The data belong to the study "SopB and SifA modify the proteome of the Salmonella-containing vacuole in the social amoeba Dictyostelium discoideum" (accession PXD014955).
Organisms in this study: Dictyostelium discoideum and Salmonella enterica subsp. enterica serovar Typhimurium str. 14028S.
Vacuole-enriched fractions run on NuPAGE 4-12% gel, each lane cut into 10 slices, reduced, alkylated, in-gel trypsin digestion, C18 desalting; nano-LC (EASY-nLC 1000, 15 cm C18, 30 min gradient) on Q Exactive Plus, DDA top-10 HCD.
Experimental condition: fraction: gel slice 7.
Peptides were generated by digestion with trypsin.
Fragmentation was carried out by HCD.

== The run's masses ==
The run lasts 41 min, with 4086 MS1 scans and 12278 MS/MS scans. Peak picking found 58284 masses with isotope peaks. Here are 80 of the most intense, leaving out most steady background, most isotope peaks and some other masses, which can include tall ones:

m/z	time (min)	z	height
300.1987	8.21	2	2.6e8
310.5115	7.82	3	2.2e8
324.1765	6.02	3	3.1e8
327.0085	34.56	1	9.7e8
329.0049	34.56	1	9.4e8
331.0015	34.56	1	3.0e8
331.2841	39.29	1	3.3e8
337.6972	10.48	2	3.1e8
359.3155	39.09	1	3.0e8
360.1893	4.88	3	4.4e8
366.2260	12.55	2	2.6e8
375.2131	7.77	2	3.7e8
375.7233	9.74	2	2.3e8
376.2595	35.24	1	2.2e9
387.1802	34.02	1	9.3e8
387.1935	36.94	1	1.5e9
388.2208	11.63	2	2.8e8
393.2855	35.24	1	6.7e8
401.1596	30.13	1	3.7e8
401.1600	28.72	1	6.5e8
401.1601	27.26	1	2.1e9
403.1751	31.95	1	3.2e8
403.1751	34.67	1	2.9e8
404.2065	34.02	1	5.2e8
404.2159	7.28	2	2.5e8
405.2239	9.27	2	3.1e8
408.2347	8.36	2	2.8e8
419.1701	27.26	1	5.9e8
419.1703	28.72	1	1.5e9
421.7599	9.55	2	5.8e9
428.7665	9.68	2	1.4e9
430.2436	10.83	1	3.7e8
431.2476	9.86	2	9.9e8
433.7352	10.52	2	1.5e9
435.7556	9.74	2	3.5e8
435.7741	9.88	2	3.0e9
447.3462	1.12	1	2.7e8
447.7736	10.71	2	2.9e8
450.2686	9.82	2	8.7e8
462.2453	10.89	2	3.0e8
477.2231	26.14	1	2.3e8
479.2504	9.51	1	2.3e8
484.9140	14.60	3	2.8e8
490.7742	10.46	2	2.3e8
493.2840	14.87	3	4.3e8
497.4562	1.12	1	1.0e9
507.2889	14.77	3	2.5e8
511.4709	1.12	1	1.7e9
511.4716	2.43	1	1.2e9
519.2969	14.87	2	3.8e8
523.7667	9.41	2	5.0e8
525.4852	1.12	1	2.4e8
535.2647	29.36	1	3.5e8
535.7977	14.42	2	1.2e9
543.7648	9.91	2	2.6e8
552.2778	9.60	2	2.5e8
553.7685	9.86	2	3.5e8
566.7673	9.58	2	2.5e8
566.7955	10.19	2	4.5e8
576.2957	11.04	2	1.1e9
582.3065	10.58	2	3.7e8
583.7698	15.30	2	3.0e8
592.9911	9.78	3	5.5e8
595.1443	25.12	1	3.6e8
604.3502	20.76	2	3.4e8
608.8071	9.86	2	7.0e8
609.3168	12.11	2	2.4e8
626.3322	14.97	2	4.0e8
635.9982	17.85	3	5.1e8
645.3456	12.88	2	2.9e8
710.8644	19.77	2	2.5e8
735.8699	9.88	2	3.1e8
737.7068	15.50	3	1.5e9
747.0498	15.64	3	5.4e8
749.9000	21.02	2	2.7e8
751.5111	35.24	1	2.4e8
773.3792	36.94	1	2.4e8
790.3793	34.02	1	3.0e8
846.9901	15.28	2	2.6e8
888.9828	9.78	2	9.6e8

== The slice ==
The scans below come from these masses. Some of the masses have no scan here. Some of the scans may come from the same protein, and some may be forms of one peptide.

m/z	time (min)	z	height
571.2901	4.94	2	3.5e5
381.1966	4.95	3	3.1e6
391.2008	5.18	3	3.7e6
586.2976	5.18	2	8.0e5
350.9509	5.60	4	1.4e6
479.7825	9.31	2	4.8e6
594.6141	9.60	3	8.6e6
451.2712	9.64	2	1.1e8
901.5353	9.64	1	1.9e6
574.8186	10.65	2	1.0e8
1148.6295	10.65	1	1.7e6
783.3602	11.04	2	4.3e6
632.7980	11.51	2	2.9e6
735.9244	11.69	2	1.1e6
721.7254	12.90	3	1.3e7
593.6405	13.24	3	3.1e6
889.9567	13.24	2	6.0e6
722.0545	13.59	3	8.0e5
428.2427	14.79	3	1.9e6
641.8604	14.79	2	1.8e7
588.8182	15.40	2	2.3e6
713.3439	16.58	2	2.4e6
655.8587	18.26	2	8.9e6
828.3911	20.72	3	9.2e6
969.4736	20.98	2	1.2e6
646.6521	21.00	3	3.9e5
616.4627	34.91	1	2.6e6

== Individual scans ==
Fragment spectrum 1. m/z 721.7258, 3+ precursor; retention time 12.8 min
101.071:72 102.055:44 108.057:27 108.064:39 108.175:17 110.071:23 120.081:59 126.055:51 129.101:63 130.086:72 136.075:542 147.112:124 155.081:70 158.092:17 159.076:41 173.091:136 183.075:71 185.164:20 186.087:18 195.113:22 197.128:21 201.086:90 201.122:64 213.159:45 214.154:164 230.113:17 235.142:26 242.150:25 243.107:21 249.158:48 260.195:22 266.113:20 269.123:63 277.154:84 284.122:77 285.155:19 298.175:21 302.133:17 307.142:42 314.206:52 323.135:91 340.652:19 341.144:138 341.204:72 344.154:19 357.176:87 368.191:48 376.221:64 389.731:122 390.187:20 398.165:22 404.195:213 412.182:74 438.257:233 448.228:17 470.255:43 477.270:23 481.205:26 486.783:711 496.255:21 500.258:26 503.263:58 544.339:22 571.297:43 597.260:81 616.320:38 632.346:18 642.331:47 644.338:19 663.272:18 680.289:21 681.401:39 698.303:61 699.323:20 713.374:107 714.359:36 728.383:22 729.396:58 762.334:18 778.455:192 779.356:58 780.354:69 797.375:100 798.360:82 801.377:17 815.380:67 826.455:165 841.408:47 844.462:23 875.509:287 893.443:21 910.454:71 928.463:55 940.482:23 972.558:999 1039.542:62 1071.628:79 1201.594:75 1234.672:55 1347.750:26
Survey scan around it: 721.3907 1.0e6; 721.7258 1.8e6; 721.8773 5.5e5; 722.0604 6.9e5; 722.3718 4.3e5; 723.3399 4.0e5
Fragment matches: 147.112 y1; 260.195 y2; 544.339 y6; 681.401 y7; 341.204 y7^2+; 778.455 y8; 389.731 y8^2+; 875.509 y9; 438.257 y9^2+; 972.558 y10; 486.783 y10^2+; 1071.628 y11; 201.086 b2; 302.133 b3; 815.380 b9; 928.463 b10; 129.101 y1-18; 130.086 y1-17; 314.206 y3-17; 183.075 b2-18; 284.122 b3-18; 341.144 b4-18; 412.182 b5-18; 597.260 b7-18; 698.303 b8-18; 797.375 b9-18; 798.360 b9-17; 910.454 b10-18; 102.055 a1; 173.091 a2; 158.092 int(AN-28); 159.076 int(TG); 185.164 int(VI-28); 186.087 int(AN); 195.113 int(PP); 197.128 int(VP); 201.122 int(TV); 213.159 int(VI); 230.113 int(ATG); 243.107 int(GAN); 249.158 int(IY-28); 277.154 int(IY); 285.155 int(AAAA); 344.154 int(TGAN); 376.221 int(VIY); 448.228 int(PHAAA); 477.270 int(TVIY); 500.258 int(PPPHA); 571.297 int(PPPHAA); 110.071 imm H; 136.075 imm Y
Plausible peptides:
- EATGANATVIYVPPPHAAAAIK at M+1, 0.99
From: Succinate--CoA ligase [ADP/GDP-forming] subunit alpha, mitochondrial (scsA, P36967)

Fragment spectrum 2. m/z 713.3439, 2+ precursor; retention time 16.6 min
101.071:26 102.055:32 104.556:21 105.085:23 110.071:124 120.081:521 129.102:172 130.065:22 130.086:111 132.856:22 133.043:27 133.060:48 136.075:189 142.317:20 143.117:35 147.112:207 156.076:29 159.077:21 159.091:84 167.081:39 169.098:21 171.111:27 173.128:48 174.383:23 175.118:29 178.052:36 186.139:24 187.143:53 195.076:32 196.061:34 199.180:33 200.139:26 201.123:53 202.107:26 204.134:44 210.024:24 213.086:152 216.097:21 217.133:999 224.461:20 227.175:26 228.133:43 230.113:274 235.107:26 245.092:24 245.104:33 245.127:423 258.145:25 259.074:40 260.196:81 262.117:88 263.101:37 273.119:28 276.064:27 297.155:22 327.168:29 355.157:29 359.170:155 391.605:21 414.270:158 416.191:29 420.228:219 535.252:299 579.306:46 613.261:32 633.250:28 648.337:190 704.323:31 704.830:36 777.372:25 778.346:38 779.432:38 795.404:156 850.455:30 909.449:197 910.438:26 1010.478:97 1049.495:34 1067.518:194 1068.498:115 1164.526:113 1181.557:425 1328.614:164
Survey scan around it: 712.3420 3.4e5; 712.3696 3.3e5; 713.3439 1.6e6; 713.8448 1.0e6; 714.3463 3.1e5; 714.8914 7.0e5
Fragment matches: 147.112 y1; 260.196 y2; 420.228 y3; 535.252 y4; 648.337 y5; 795.404 y6; 909.449 y7; 1067.518 y9; 1181.557 y10; 1328.614 y11; 245.127 b2; 359.170 b3; 416.191 b4; 778.346 b7; 129.102 y1-18; 130.086 y1-17; 1049.495 y9-18; 1164.526 y10-17; 217.133 a2; 704.830 parent-17^2+; 159.077 int(GT); 216.097 int(TN); 262.117 int(FN); 273.119 int(NGT); 276.064 int(DC(cam)); 120.081 imm F; 133.043 imm C(cam)
Plausible peptides:
- PFNGTNFIDC(cam)LK, 0.99
From: Succinate--CoA ligase [ADP/GDP-forming] subunit alpha, mitochondrial (scsA, P36967)

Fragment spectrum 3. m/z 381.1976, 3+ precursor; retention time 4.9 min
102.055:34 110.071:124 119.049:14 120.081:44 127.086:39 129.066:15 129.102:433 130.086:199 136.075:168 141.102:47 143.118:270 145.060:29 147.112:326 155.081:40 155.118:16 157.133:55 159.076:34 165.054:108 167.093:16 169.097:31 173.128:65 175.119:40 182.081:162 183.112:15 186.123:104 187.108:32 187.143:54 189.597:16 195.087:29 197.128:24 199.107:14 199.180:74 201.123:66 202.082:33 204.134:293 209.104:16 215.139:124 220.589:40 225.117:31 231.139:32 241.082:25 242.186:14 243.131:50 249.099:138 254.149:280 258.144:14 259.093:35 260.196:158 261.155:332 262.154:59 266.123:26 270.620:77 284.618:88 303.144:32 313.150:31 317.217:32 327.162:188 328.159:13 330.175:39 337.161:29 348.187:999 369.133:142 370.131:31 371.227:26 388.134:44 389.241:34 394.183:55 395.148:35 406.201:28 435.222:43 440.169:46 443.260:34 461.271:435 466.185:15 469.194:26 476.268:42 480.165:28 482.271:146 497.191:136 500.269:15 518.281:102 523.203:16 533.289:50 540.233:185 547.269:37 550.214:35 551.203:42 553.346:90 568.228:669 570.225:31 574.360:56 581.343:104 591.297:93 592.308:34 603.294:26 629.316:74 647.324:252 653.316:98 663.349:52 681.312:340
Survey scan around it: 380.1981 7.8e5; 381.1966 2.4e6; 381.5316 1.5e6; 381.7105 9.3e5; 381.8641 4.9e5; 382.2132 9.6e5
Fragment matches: 147.112 y1; 204.134 y2; 261.155 y3; 348.187 y4; 461.271 y5; 231.139 y5^2+; 574.360 y6; 369.133 b3; 440.169 b4; 220.589 b4^2+; 497.191 b5; 249.099 b5^2+; 568.228 b6; 284.618 b6^2+; 681.312 b7; 129.102 y1-18; 130.086 y1-17; 186.123 y2-18; 187.108 y2-17; 330.175 y4-18; 443.260 y5-18; 550.214 b6-18; 469.194 a5; 540.233 a6; 653.316 a7; 129.066 int(AG); 145.060 int(SG); 167.093 int(GH-28); 173.128 int(IS-28); 183.112 int(IS-18); 195.087 int(GH); 201.123 int(IS); 202.082 int(SGG); 209.104 int(HA); 258.144 int(ISG); 266.123 int(GHA); 337.161 int(HAGA); 371.227 int(IISG); 110.071 imm H
Plausible peptides:
- (carb)-MGHAGAIISGGK, 0.85
From: Succinate--CoA ligase [ADP/GDP-forming] subunit alpha, mitochondrial (scsA, P36967)

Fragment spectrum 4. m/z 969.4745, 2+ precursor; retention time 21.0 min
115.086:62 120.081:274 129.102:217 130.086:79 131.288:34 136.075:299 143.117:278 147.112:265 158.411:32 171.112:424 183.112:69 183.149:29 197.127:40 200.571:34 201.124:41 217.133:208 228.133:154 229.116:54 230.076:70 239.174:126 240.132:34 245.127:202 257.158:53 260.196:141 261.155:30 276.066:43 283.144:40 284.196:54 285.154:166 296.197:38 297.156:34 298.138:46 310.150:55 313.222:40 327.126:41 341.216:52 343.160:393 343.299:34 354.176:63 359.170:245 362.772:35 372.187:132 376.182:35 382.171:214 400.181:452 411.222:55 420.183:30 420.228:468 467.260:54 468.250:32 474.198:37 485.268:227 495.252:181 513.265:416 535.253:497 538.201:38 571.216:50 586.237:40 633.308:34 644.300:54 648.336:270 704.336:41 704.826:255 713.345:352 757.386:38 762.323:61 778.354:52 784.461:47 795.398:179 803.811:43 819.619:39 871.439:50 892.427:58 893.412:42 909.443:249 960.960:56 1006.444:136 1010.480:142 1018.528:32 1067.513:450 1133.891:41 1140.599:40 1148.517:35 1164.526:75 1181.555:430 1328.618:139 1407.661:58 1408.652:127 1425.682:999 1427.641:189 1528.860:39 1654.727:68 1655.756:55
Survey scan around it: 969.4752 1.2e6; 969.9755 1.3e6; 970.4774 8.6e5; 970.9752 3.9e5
Against scan 2, the neutral mass is about 512.26 Da heavier. The peaks in common include scan 2's y3, y4, y5, y6, y7, y9, y10 and y11. Moved by the same mass: that scan's b2 to 757.386 (b8 here), b3 to 871.439 (b9 here).
Fragment matches: 147.112 y1; 260.196 y2; 420.228 y3; 535.253 y4; 648.336 y5; 795.398 y6; 909.443 y7; 1010.480 y8; 1067.513 y9; 1181.555 y10; 1328.618 y11; 1425.682 y12; 713.345 y12^2+; 1654.727 y15; 171.112 b2; 284.196 b3; 341.216 b4; 513.265 b6; 757.386 b8; 871.439 b9; 129.102 y1-18; 130.086 y1-17; 892.427 y7-17; 1164.526 y10-17; 1407.661 y12-18; 1408.652 y12-17; 704.336 y12-18^2+; 704.826 y12-17^2+; 495.252 b6-18; 143.117 a2; 313.222 a4; 485.268 a6; 960.960 parent-17^2+; 201.124 int(ID-28); 217.133 int(PF-28); 228.133 int(GIG); 229.116 int(ID); 230.076 int(GGD); 245.127 int(PF); 276.066 int(DC(cam)); 285.154 int(GIGG); 327.126 int(GGDP); 343.160 int(IGGD); 359.170 int(PFN); 376.182 int(FID); 420.183 int(FNGT); 474.198 int(DPFN); 120.081 imm F
Plausible peptides:
- IGIGGDPFNGTNFIDC(cam)LK, 0.99
From: Succinate--CoA ligase [ADP/GDP-forming] subunit alpha, mitochondrial (scsA, P36967)

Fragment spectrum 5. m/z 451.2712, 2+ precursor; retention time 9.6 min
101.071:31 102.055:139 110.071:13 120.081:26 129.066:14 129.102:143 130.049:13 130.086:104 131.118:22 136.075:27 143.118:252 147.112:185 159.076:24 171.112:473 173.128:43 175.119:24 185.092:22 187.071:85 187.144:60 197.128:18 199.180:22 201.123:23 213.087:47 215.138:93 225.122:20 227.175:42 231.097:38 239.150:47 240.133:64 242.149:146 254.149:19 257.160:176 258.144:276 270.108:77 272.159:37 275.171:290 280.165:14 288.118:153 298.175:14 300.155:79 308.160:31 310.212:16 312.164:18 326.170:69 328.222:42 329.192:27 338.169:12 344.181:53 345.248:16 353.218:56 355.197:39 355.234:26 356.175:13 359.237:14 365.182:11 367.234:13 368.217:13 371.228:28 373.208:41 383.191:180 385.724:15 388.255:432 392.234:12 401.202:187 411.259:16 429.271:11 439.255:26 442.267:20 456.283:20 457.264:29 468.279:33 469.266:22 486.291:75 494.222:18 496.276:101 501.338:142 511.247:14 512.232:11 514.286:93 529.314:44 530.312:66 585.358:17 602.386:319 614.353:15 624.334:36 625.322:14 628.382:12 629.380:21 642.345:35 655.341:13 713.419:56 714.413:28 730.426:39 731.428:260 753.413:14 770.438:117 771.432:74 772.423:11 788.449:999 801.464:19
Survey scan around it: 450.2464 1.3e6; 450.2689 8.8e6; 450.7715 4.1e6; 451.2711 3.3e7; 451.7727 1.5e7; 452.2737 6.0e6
Fragment matches: 147.112 y1; 275.171 y2; 388.255 y3; 501.338 y4; 602.386 y5; 731.428 y6; 788.449 y7; 171.112 b2; 300.155 b3; 401.202 b4; 514.286 b5; 129.102 y1-18; 130.086 y1-17; 257.160 y2-18; 258.144 y2-17; 371.228 y3-17; 585.358 y5-17; 713.419 y6-18; 770.438 y7-18; 385.724 y7-18^2+; 383.191 b4-18; 496.276 b5-18; 143.118 a2; 272.159 a3; 373.208 a4; 486.291 a5; 442.267 parent-18^2+; 159.076 int(GE-28); 187.071 int(GE); 187.144 int(TI-28); 197.128 int(TI-18); 199.180 int(IL-28); 213.087 int(ET-18); 215.138 int(TI); 227.175 int(IL); 231.097 int(ET); 242.149 int(LQ); 270.108 int(GET-18); 288.118 int(GET); 310.212 int(TIL-18); 326.170 int(ETI-18); 328.222 int(TIL); 344.181 int(ETI); 355.234 int(ILQ); 456.283 int(TILQ); 457.264 int(ETIL); 101.071 imm Q; 102.055 imm E
Plausible peptides:
- LGETILQK, 0.99
From: Succinate--CoA ligase [ADP/GDP-forming] subunit alpha, mitochondrial (scsA, P36967)

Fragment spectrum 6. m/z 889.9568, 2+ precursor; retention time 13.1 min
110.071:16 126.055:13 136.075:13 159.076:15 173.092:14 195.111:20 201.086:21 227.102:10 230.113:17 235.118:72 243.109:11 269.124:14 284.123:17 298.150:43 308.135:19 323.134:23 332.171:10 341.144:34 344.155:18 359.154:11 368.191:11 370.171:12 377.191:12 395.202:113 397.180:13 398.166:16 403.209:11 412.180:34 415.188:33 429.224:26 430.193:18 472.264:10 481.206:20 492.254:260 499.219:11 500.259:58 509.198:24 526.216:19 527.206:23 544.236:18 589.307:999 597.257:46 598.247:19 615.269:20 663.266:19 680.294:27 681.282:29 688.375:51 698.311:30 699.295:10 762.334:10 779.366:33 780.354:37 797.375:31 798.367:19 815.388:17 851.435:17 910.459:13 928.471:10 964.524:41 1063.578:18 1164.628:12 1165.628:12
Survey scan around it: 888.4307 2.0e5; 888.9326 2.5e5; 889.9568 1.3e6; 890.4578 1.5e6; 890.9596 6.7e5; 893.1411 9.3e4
Fragment matches: 298.150 y3; 395.202 y4; 492.254 y5; 589.307 y6; 688.375 y7; 851.435 y8; 964.524 y9; 1063.578 y10; 1164.628 y11; 201.086 b2; 359.154 b4; 430.193 b5; 544.236 b6; 615.269 b7; 815.388 b9; 928.471 b10; 377.191 y4-18; 284.123 b3-18; 341.144 b4-18; 412.180 b5-18; 526.216 b6-18; 527.206 b6-17; 597.257 b7-18; 598.247 b7-17; 698.311 b8-18; 699.295 b8-17; 797.375 b9-18; 798.367 b9-17; 910.459 b10-18; 173.092 a2; 159.076 int(TG); 195.111 int(PP); 230.113 int(ATG); 235.118 int(PH); 243.109 int(GAN); 332.171 int(PPH); 344.155 int(TGAN); 403.209 int(PPHA); 429.224 int(PPPH); 500.259 int(PPPHA); 110.071 imm H; 136.075 imm Y; 1165.628 y11 M+1
Plausible peptides:
- EATGANATVIYVPPPHAA, 0.99
From: Succinate--CoA ligase [ADP/GDP-forming] subunit alpha, mitochondrial (scsA, P36967)

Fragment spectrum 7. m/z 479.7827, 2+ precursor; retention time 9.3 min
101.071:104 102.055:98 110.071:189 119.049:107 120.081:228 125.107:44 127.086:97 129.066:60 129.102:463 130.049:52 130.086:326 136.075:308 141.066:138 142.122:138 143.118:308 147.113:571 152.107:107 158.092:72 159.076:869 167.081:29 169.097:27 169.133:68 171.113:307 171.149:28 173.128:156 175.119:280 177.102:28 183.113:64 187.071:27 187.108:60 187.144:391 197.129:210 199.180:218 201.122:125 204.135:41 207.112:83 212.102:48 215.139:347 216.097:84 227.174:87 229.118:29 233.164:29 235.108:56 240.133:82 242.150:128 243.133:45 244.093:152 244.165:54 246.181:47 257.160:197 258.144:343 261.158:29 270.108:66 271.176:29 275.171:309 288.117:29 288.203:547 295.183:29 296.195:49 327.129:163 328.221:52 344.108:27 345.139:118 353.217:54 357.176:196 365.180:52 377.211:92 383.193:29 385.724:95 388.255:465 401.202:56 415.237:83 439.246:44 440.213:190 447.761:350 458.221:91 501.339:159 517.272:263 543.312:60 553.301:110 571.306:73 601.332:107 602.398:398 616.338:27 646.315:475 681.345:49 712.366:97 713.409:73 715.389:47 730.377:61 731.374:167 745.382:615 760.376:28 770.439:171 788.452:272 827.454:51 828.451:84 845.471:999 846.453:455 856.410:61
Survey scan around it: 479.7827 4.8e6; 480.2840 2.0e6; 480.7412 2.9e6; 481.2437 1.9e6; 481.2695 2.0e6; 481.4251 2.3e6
Against scan 5, the neutral mass is about 57.02 Da heavier. The peaks in common include that scan's b2, y1, y2, y3 and y4. Shifted by that mass: that scan's b3 to 357.176, b4 to 458.221, b5 to 571.306, y6 to 788.452, y7 to 845.471.
Fragment matches: 147.113 y1; 275.171 y2; 388.255 y3; 501.339 y4; 788.452 y6; 845.471 y7; 171.113 b2; 357.176 b3; 458.221 b4; 571.306 b5; 129.102 y1-18; 130.086 y1-17; 257.160 y2-18; 258.144 y2-17; 770.439 y6-18; 385.724 y6-18^2+; 827.454 y7-18; 828.451 y7-17; 440.213 b4-18; 553.301 b5-18; 143.118 a2; 543.312 a5; 327.129 int(GE(cam)T-18); 328.221 int(TIL); 345.139 int(GE(cam)T); 383.193 int(E(cam)TI-18); 401.202 int(E(cam)TI); 101.071 imm Q
Plausible peptides:
- LGE(cam)TILQK, 0.90
From: Succinate--CoA ligase [ADP/GDP-forming] subunit alpha, mitochondrial (scsA, P36967)

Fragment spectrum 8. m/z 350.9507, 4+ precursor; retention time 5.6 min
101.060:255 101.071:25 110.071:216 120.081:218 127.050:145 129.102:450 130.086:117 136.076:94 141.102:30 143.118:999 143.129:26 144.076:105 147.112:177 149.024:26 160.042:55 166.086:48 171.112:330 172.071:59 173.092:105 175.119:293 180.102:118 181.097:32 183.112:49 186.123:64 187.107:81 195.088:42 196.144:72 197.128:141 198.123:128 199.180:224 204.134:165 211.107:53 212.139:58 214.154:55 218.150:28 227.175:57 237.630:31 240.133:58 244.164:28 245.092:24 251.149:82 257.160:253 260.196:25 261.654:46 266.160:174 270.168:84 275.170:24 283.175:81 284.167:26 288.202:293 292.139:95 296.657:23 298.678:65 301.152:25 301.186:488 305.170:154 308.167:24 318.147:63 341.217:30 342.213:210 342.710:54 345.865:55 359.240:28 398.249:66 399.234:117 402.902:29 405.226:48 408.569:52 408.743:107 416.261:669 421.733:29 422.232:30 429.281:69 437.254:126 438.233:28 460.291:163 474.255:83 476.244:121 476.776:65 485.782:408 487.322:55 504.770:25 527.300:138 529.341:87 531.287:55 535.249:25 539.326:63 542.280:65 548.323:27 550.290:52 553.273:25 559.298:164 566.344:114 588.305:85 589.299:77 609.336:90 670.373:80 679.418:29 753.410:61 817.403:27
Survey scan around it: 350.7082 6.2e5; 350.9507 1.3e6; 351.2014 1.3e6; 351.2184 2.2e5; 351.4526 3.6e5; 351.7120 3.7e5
Fragment matches: 147.112 y1; 204.134 y2; 301.186 y3; 429.281 y4; 566.344 y5; 679.418 y6; 408.743 y7^2+; 437.254 y8^2+; 485.782 y9^2+; 559.298 y10^2+; 171.112 b2; 129.102 y1-18; 130.086 y1-17; 186.123 y2-18; 187.107 y2-17; 283.175 y3-18; 527.300 y10-64^2+; 143.118 a2; 292.139 int(PGH); 318.147 int(GIM(ox)); 405.226 int(PGHI); 542.280 int(PGHIH); 670.373 int(PGHIHK); 110.071 imm H
Plausible peptides:
- IGIM(ox)PGHIHKPGK, 0.99
From: Succinate--CoA ligase [ADP/GDP-forming] subunit alpha, mitochondrial (scsA, P36967)

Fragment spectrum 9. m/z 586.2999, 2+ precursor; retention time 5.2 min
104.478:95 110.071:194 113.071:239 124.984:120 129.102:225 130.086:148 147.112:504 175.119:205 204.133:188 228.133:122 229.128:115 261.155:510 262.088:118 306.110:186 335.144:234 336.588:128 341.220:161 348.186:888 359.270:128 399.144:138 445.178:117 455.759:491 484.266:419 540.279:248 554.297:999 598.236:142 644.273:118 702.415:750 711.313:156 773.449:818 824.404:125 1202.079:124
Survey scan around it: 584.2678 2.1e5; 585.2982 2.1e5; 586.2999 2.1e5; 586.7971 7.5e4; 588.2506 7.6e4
Relative to scan 3, this peptide measures about 30.01 Da heavier. Shared peaks include scan 3's y1, y2, y3 and y4. Moved by the same mass: scan 3's b3 to 399.144, b6 to 598.236, b7 to 711.313.
Fragment matches: 147.112 y1; 204.133 y2; 261.155 y3; 348.186 y4; 702.415 y8; 773.449 y9; 455.759 y10^2+; 484.266 y11^2+; 262.088 b2; 399.144 b3; 598.236 b6; 711.313 b7; 824.404 b8; 129.102 y1-18; 130.086 y1-17; 335.144 b3-64; 554.297 parent-64^2+; 110.071 imm H
Plausible peptides:
- (cam)-M(ox)GHAGAIISGGK, 0.85
From: Succinate--CoA ligase [ADP/GDP-forming] subunit alpha, mitochondrial (scsA, P36967)

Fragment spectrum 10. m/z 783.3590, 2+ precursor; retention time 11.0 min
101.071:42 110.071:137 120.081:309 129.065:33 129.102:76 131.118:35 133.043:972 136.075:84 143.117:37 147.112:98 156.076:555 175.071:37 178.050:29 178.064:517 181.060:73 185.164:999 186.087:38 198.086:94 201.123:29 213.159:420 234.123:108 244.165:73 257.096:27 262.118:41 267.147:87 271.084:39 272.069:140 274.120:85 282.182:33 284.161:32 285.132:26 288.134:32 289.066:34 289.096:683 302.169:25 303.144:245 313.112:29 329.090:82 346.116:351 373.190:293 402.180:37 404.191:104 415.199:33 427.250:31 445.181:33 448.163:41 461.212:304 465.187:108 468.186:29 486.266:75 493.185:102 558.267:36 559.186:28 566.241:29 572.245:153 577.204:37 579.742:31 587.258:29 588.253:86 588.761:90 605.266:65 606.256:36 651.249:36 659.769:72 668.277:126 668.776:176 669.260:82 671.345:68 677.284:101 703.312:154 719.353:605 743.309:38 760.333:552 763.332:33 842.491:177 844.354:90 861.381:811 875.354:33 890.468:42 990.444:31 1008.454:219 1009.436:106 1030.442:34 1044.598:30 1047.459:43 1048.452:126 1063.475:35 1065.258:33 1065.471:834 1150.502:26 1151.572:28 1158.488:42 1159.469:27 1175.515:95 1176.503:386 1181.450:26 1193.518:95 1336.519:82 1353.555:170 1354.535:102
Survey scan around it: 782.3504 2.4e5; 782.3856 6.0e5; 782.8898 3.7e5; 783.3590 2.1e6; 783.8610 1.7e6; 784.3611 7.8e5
Fragment matches: 156.076 y1; 303.144 y2; 404.191 y3; 461.212 y4; 703.312 y6; 760.333 y7; 861.381 y8; 1008.454 y9; 1065.471 y10; 1193.518 y11; 1353.555 y12; 677.284 y12^2+; 213.159 b2; 373.190 b3; 558.267 b5; 285.132 y2-18; 572.245 y5-17; 743.309 y7-17; 844.354 y8-17; 990.444 y9-18; 1047.459 y10-18; 1048.452 y10-17; 1175.515 y11-18; 1176.503 y11-17; 1336.519 y12-17; 668.277 y12-18^2+; 668.776 y12-17^2+; 185.164 a2; 186.087 int(QG); 274.120 int(IC(cam)); 289.096 int(C(cam)Q); 346.116 int(C(cam)QG); 402.180 int(IC(cam)Q); 493.185 int(C(cam)QGF); 101.071 imm Q; 110.071 imm H; 120.081 imm F; 133.043 imm C(cam)
Plausible peptides:
- VIC(cam)QGFTGNQGTFH, 0.99
From: Succinate--CoA ligase [ADP/GDP-forming] subunit alpha, mitochondrial (scsA, P36967)

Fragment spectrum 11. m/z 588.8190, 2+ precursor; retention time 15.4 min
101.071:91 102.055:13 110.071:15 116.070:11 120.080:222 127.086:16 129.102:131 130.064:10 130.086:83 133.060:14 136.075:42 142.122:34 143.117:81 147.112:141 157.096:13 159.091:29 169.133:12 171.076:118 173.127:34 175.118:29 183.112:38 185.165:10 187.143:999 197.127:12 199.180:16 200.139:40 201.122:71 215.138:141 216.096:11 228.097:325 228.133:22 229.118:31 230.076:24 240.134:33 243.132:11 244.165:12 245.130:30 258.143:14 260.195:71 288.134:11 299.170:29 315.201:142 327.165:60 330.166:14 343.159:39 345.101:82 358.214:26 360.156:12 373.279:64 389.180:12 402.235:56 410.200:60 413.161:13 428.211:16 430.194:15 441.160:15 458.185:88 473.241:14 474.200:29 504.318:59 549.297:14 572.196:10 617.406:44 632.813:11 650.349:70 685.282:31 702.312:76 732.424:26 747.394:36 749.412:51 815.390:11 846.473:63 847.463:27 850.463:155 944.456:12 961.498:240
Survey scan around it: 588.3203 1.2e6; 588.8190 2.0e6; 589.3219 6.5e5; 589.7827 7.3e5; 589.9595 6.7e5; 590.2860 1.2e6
Fragment matches: 147.112 y1; 315.201 y3; 402.235 y4; 549.297 y5; 650.349 y6; 749.412 y7; 850.463 y8; 171.076 b2; 228.097 b3; 327.165 b4; 428.211 b5; 129.102 y1-18; 130.086 y1-17; 200.139 y2-18; 201.122 y2-17; 410.200 b5-18; 299.170 a4; 228.133 int(AGV); 240.134 int(GVT-18); 258.143 int(GVT); 120.080 imm F
Plausible peptides:
- (fo)-AAGVTVTFSPAK, 0.90
From: Succinate--CoA ligase [ADP/GDP-forming] subunit alpha, mitochondrial (scsA, P36967)

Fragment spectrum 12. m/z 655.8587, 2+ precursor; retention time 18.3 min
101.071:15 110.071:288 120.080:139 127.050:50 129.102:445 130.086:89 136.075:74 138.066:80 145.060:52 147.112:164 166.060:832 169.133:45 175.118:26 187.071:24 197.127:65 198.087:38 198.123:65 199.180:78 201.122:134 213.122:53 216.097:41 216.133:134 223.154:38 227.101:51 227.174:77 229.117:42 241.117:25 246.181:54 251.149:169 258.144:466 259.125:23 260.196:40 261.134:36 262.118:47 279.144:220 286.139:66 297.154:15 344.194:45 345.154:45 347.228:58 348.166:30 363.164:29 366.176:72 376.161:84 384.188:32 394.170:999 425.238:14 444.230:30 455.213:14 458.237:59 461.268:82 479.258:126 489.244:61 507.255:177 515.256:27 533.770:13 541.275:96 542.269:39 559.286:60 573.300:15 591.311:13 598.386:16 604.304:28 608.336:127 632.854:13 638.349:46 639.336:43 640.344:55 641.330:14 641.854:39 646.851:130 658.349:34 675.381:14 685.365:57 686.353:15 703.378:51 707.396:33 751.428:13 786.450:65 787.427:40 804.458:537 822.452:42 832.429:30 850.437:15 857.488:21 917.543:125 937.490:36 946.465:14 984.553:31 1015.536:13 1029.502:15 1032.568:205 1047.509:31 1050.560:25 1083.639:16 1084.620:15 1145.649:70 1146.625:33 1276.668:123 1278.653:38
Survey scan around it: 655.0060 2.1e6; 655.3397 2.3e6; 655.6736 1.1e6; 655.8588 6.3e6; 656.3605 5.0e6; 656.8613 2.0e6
Fragment matches: 147.112 y1; 246.181 y2; 347.228 y3; 461.268 y4; 608.336 y5; 804.458 y7; 917.543 y8; 1032.568 y9; 1145.649 y10; 166.060 b1; 279.144 b2; 394.170 b3; 507.255 b4; 604.304 b5; 703.378 b6; 850.437 b7; 129.102 y1-18; 130.086 y1-17; 591.311 y5-17; 786.450 y7-18; 787.427 y7-17; 1015.536 y9-17; 261.134 b2-18; 376.161 b3-18; 489.244 b4-18; 685.365 b6-18; 832.429 b7-18; 946.465 b8-18; 138.066 a1; 251.149 a2; 366.176 a3; 479.258 a4; 675.381 a6; 822.452 a7; 646.851 parent-18^2+; 169.133 int(PV-28); 197.127 int(PV); 198.087 int(NT-18); 201.122 int(TV); 216.097 int(NT); 229.117 int(LD); 262.118 int(FN); 344.194 int(PVF); 345.154 int(FNT-18); 363.164 int(FNT); 425.238 int(DLPV); 458.237 int(PVFN); 559.286 int(PVFNT); 658.349 int(PVFNTV); 110.071 imm H; 120.080 imm F
Plausible peptides:
- (fo)-HLDLPVFNTVK, 0.90
From: Succinate--CoA ligase [ADP/GDP-forming] subunit alpha, mitochondrial (scsA, P36967)

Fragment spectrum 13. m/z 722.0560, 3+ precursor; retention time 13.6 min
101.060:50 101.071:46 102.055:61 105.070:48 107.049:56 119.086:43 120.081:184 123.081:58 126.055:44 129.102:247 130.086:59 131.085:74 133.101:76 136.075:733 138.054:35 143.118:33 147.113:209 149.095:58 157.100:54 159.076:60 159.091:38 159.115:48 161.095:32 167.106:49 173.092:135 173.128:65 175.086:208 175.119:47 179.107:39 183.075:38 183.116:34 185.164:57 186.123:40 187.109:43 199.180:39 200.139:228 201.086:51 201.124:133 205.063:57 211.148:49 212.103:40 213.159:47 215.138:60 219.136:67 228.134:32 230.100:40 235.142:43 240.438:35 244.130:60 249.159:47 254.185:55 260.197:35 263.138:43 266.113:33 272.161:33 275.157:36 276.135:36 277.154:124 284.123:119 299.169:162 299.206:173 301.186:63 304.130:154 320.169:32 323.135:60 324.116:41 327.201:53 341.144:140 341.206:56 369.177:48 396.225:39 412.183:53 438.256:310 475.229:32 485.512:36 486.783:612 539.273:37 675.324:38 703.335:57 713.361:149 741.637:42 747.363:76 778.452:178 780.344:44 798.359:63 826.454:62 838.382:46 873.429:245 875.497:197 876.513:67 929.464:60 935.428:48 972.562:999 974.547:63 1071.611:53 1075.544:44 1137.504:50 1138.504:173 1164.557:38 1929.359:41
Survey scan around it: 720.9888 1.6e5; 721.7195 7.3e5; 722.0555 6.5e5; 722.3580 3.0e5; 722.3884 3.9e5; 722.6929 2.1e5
Fragment matches: 147.113 y1; 260.197 y2; 341.206 y7^2+; 778.452 y8; 875.497 y9; 438.256 y9^2+; 972.562 y10; 486.783 y10^2+; 1071.611 y11; 201.086 b2; 929.464 b10; 129.102 y1-18; 130.086 y1-17; 183.075 b2-18; 284.123 b3-18; 341.144 b4-18; 412.183 b5-18; 798.359 b9-18; 102.055 a1; 173.092 a2; 159.076 int(TG); 173.128 int(TV-28); 185.164 int(VI-28); 201.124 int(TV); 213.159 int(VI); 235.142 int(YV-28); 249.159 int(IY-28); 263.138 int(YV); 272.161 int(ATV); 277.154 int(IY); 327.201 int(AAAI); 136.075 imm Y
Plausible peptides:
- EATGAN(deam)ATVIYVPPPHAAAAIK at M+1, 0.90
From: Succinate--CoA ligase [ADP/GDP-forming] subunit alpha, mitochondrial (scsA, P36967)

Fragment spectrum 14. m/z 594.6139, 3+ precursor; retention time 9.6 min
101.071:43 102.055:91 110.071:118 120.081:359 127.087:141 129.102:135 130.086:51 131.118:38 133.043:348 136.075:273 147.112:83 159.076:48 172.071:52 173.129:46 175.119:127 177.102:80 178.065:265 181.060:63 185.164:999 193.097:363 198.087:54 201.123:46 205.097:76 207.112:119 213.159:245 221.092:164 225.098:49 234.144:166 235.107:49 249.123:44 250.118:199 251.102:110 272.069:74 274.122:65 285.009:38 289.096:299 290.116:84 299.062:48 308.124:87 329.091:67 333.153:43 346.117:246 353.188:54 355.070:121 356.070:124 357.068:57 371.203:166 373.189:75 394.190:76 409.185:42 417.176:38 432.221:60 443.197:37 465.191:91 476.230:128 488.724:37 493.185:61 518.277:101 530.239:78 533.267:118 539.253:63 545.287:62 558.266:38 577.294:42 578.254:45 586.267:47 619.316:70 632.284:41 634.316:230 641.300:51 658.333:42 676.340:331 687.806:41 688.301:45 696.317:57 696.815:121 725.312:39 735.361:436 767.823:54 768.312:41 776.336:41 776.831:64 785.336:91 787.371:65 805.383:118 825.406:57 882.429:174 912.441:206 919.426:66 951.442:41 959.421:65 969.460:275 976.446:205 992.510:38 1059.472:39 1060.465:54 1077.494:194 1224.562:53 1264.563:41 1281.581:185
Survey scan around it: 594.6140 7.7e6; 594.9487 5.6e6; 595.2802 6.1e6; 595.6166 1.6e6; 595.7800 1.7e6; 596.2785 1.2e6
Relative to scan 10, the neutral mass is about 216.12 Da heavier. The peaks in common include scan 10's b2, b3 and b5. Moved by the same mass: that scan's y6 to 919.426 (y8 here), y7 to 976.446 (y9 here), y8 to 1077.494 (y10 here), y9 to 1224.562 (y11 here), y10 to 1281.581 (y12 here).
Fragment matches: 147.112 y1; 234.144 y2; 371.203 y3; 619.316 y5; 676.340 y6; 805.383 y7; 919.426 y8; 976.446 y9; 488.724 y9^2+; 1077.494 y10; 539.253 y10^2+; 1224.562 y11; 1281.581 y12; 641.300 y12^2+; 785.336 y14^2+; 213.159 b2; 373.189 b3; 558.266 b5; 1264.563 b12; 129.102 y1-18; 130.086 y1-17; 353.188 y3-18; 177.102 y3-18^2+; 658.333 y6-18; 787.371 y7-18; 394.190 y7-18^2+; 959.421 y9-17; 1060.465 y10-17; 632.284 y12-18^2+; 696.317 y13-18^2+; 696.815 y13-17^2+; 776.336 y14-18^2+; 776.831 y14-17^2+; 185.164 a2; 159.076 int(TG); 172.071 int(GN); 205.097 int(GF); 225.098 int(HS); 249.123 int(FT); 274.122 int(IC(cam)); 289.096 int(C(cam)Q); 333.153 int(QGF); 346.117 int(C(cam)QG); 493.185 int(C(cam)QGF); 101.071 imm Q; 110.071 imm H; 120.081 imm F; 133.043 imm C(cam)
Plausible peptides:
- VIC(cam)QGFTGNQ(deam)GTFHSK, 0.98
From: Succinate--CoA ligase [ADP/GDP-forming] subunit alpha, mitochondrial (scsA, P36967)

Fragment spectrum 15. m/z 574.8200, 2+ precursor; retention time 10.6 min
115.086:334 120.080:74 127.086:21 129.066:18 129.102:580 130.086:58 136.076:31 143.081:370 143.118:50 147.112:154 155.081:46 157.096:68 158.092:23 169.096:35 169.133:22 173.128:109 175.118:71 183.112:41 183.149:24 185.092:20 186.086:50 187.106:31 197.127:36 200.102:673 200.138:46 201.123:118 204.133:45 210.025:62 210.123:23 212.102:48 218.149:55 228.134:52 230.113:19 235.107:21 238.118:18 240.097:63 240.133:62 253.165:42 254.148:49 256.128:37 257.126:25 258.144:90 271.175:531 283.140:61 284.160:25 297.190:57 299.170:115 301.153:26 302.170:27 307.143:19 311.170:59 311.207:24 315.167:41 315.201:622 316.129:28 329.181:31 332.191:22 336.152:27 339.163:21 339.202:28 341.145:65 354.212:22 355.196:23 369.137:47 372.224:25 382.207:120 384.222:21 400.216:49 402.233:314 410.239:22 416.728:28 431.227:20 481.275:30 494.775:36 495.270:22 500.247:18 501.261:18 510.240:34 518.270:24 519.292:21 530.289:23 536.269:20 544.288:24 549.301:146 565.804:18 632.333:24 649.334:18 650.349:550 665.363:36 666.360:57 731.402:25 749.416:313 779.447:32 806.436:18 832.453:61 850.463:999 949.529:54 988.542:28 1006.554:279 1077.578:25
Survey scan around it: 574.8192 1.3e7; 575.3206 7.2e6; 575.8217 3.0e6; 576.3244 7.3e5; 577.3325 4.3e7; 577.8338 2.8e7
Relative to scan 11, the neutral mass is about 28.00 Da lighter. The peaks in common include that scan's y1, y3, y4, y5, y6, y7 and y8. Moved by the same mass: scan 11's b2 to 143.081, b3 to 200.102, b4 to 299.170, b5 to 400.216.
Fragment matches: 147.112 y1; 218.149 y2; 315.201 y3; 402.233 y4; 549.301 y5; 650.349 y6; 749.416 y7; 850.463 y8; 949.529 y9; 1006.554 y10; 143.081 b2; 200.102 b3; 299.170 b4; 400.216 b5; 129.102 y1-18; 130.086 y1-17; 200.138 y2-18; 201.123 y2-17; 297.190 y3-18; 384.222 y4-18; 632.333 y6-18; 731.402 y7-18; 832.453 y8-18; 416.728 y8-18^2+; 988.542 y10-18; 494.775 y10-18^2+; 495.270 y10-17^2+; 530.289 y11-18^2+; 382.207 b5-18; 481.275 b6-18; 115.086 a2; 271.175 a4; 372.224 a5; 129.066 int(AG); 157.096 int(GV); 169.096 int(PA); 185.092 int(SP); 228.134 int(AGV); 235.107 int(FS); 238.118 int(SPA-18); 240.133 int(GVT-18); 256.128 int(SPA); 258.144 int(GVT); 284.160 int(TVT-18); 302.170 int(TVT); 329.181 int(AGVT); 336.152 int(TFS); 120.080 imm F
Plausible peptides:
- AAGVTVTFSPAK, 0.99
From: Succinate--CoA ligase [ADP/GDP-forming] subunit alpha, mitochondrial (scsA, P36967)

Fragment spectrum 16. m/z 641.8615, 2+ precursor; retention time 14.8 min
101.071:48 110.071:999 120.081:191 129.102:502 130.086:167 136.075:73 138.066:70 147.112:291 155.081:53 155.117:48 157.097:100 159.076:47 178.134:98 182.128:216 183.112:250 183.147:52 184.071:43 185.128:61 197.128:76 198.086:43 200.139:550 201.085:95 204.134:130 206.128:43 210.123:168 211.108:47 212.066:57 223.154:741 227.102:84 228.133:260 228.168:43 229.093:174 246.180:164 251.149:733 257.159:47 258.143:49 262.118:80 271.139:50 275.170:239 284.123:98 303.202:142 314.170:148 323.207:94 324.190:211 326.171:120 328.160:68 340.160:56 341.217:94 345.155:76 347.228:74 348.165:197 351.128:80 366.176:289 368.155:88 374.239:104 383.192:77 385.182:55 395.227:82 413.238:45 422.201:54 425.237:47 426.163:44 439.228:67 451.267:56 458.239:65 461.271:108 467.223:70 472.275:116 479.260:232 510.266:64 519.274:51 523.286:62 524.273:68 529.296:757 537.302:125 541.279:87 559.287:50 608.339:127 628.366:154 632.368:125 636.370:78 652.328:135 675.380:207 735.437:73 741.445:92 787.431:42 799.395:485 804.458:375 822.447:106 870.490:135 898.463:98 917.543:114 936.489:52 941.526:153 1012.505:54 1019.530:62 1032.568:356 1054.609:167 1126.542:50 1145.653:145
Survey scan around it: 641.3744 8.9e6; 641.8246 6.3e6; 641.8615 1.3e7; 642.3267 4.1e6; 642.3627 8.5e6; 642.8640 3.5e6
Against scan 12, this peptide measures about 27.99 Da lighter. The peaks in common include scan 12's y2, y3, y4, y5, y7, y8, y9 and y10. Shifted by that mass: that scan's b2 to 251.149, b3 to 366.176, b4 to 479.260, b6 to 675.380, b7 to 822.447.
Fragment matches: 147.112 y1; 246.180 y2; 347.228 y3; 461.271 y4; 608.339 y5; 804.458 y7; 917.543 y8; 1032.568 y9; 1145.653 y10; 251.149 b2; 366.176 b3; 479.260 b4; 675.380 b6; 822.447 b7; 936.489 b8; 519.274 b9^2+; 129.102 y1-18; 130.086 y1-17; 228.168 y2-18; 787.431 y7-17; 348.165 b3-18; 1019.530 b9-18; 510.266 b9-18^2+; 223.154 a2; 451.267 a4; 326.171 int(DLP); 425.237 int(DLPV); 458.239 int(PVFN); 559.287 int(PVFNT); 110.071 imm H; 120.081 imm F
Plausible peptides:
- HLDLPVFNTVK, 0.99
From: Succinate--CoA ligase [ADP/GDP-forming] subunit alpha, mitochondrial (scsA, P36967)

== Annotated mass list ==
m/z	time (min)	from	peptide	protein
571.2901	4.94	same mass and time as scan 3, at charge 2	(carb)-MGHAGAIISGGK	scsA
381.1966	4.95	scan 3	(carb)-MGHAGAIISGGK	scsA
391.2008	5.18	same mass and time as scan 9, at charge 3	(cam)-M(ox)GHAGAIISGGK	scsA
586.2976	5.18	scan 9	(cam)-M(ox)GHAGAIISGGK	scsA
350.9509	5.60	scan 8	IGIM(ox)PGHIHKPGK	scsA
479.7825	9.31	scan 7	LGE(cam)TILQK	scsA
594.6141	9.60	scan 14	VIC(cam)QGFTGNQ(deam)GTFHSK	scsA
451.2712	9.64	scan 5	LGETILQK	scsA
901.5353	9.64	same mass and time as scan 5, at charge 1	LGETILQK	scsA
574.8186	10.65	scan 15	AAGVTVTFSPAK	scsA
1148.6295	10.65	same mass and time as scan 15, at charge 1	AAGVTVTFSPAK	scsA
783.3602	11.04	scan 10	VIC(cam)QGFTGNQGTFH	scsA
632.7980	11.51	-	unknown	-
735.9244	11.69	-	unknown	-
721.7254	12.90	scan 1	EATGANATVIYVPPPHAAAAIK at M+1	scsA
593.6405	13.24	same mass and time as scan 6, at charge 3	EATGANATVIYVPPPHAA	scsA
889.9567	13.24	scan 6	EATGANATVIYVPPPHAA	scsA
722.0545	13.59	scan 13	EATGAN(deam)ATVIYVPPPHAAAAIK at M+1	scsA
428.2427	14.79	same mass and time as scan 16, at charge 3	HLDLPVFNTVK	scsA
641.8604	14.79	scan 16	HLDLPVFNTVK	scsA
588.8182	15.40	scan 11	(fo)-AAGVTVTFSPAK	scsA
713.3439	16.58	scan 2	PFNGTNFIDC(cam)LK	scsA
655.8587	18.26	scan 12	(fo)-HLDLPVFNTVK	scsA
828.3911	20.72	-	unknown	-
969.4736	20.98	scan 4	IGIGGDPFNGTNFIDC(cam)LK	scsA
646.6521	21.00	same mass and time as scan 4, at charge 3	IGIGGDPFNGTNFIDC(cam)LK	scsA
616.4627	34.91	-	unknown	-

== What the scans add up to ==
- Scans 1, 2, 3, 4, 5, 6, 7, 8, 9, 10, 11, 12, 13, 14, 15 and 16: 11 peptides of Succinate--CoA ligase [ADP/GDP-forming] subunit alpha, mitochondrial (scsA, P36967). These scans cover residues 30-45, 67-77, 81-102, 155-167, 196-213, 266-277 and 289-308 of its 315 residues.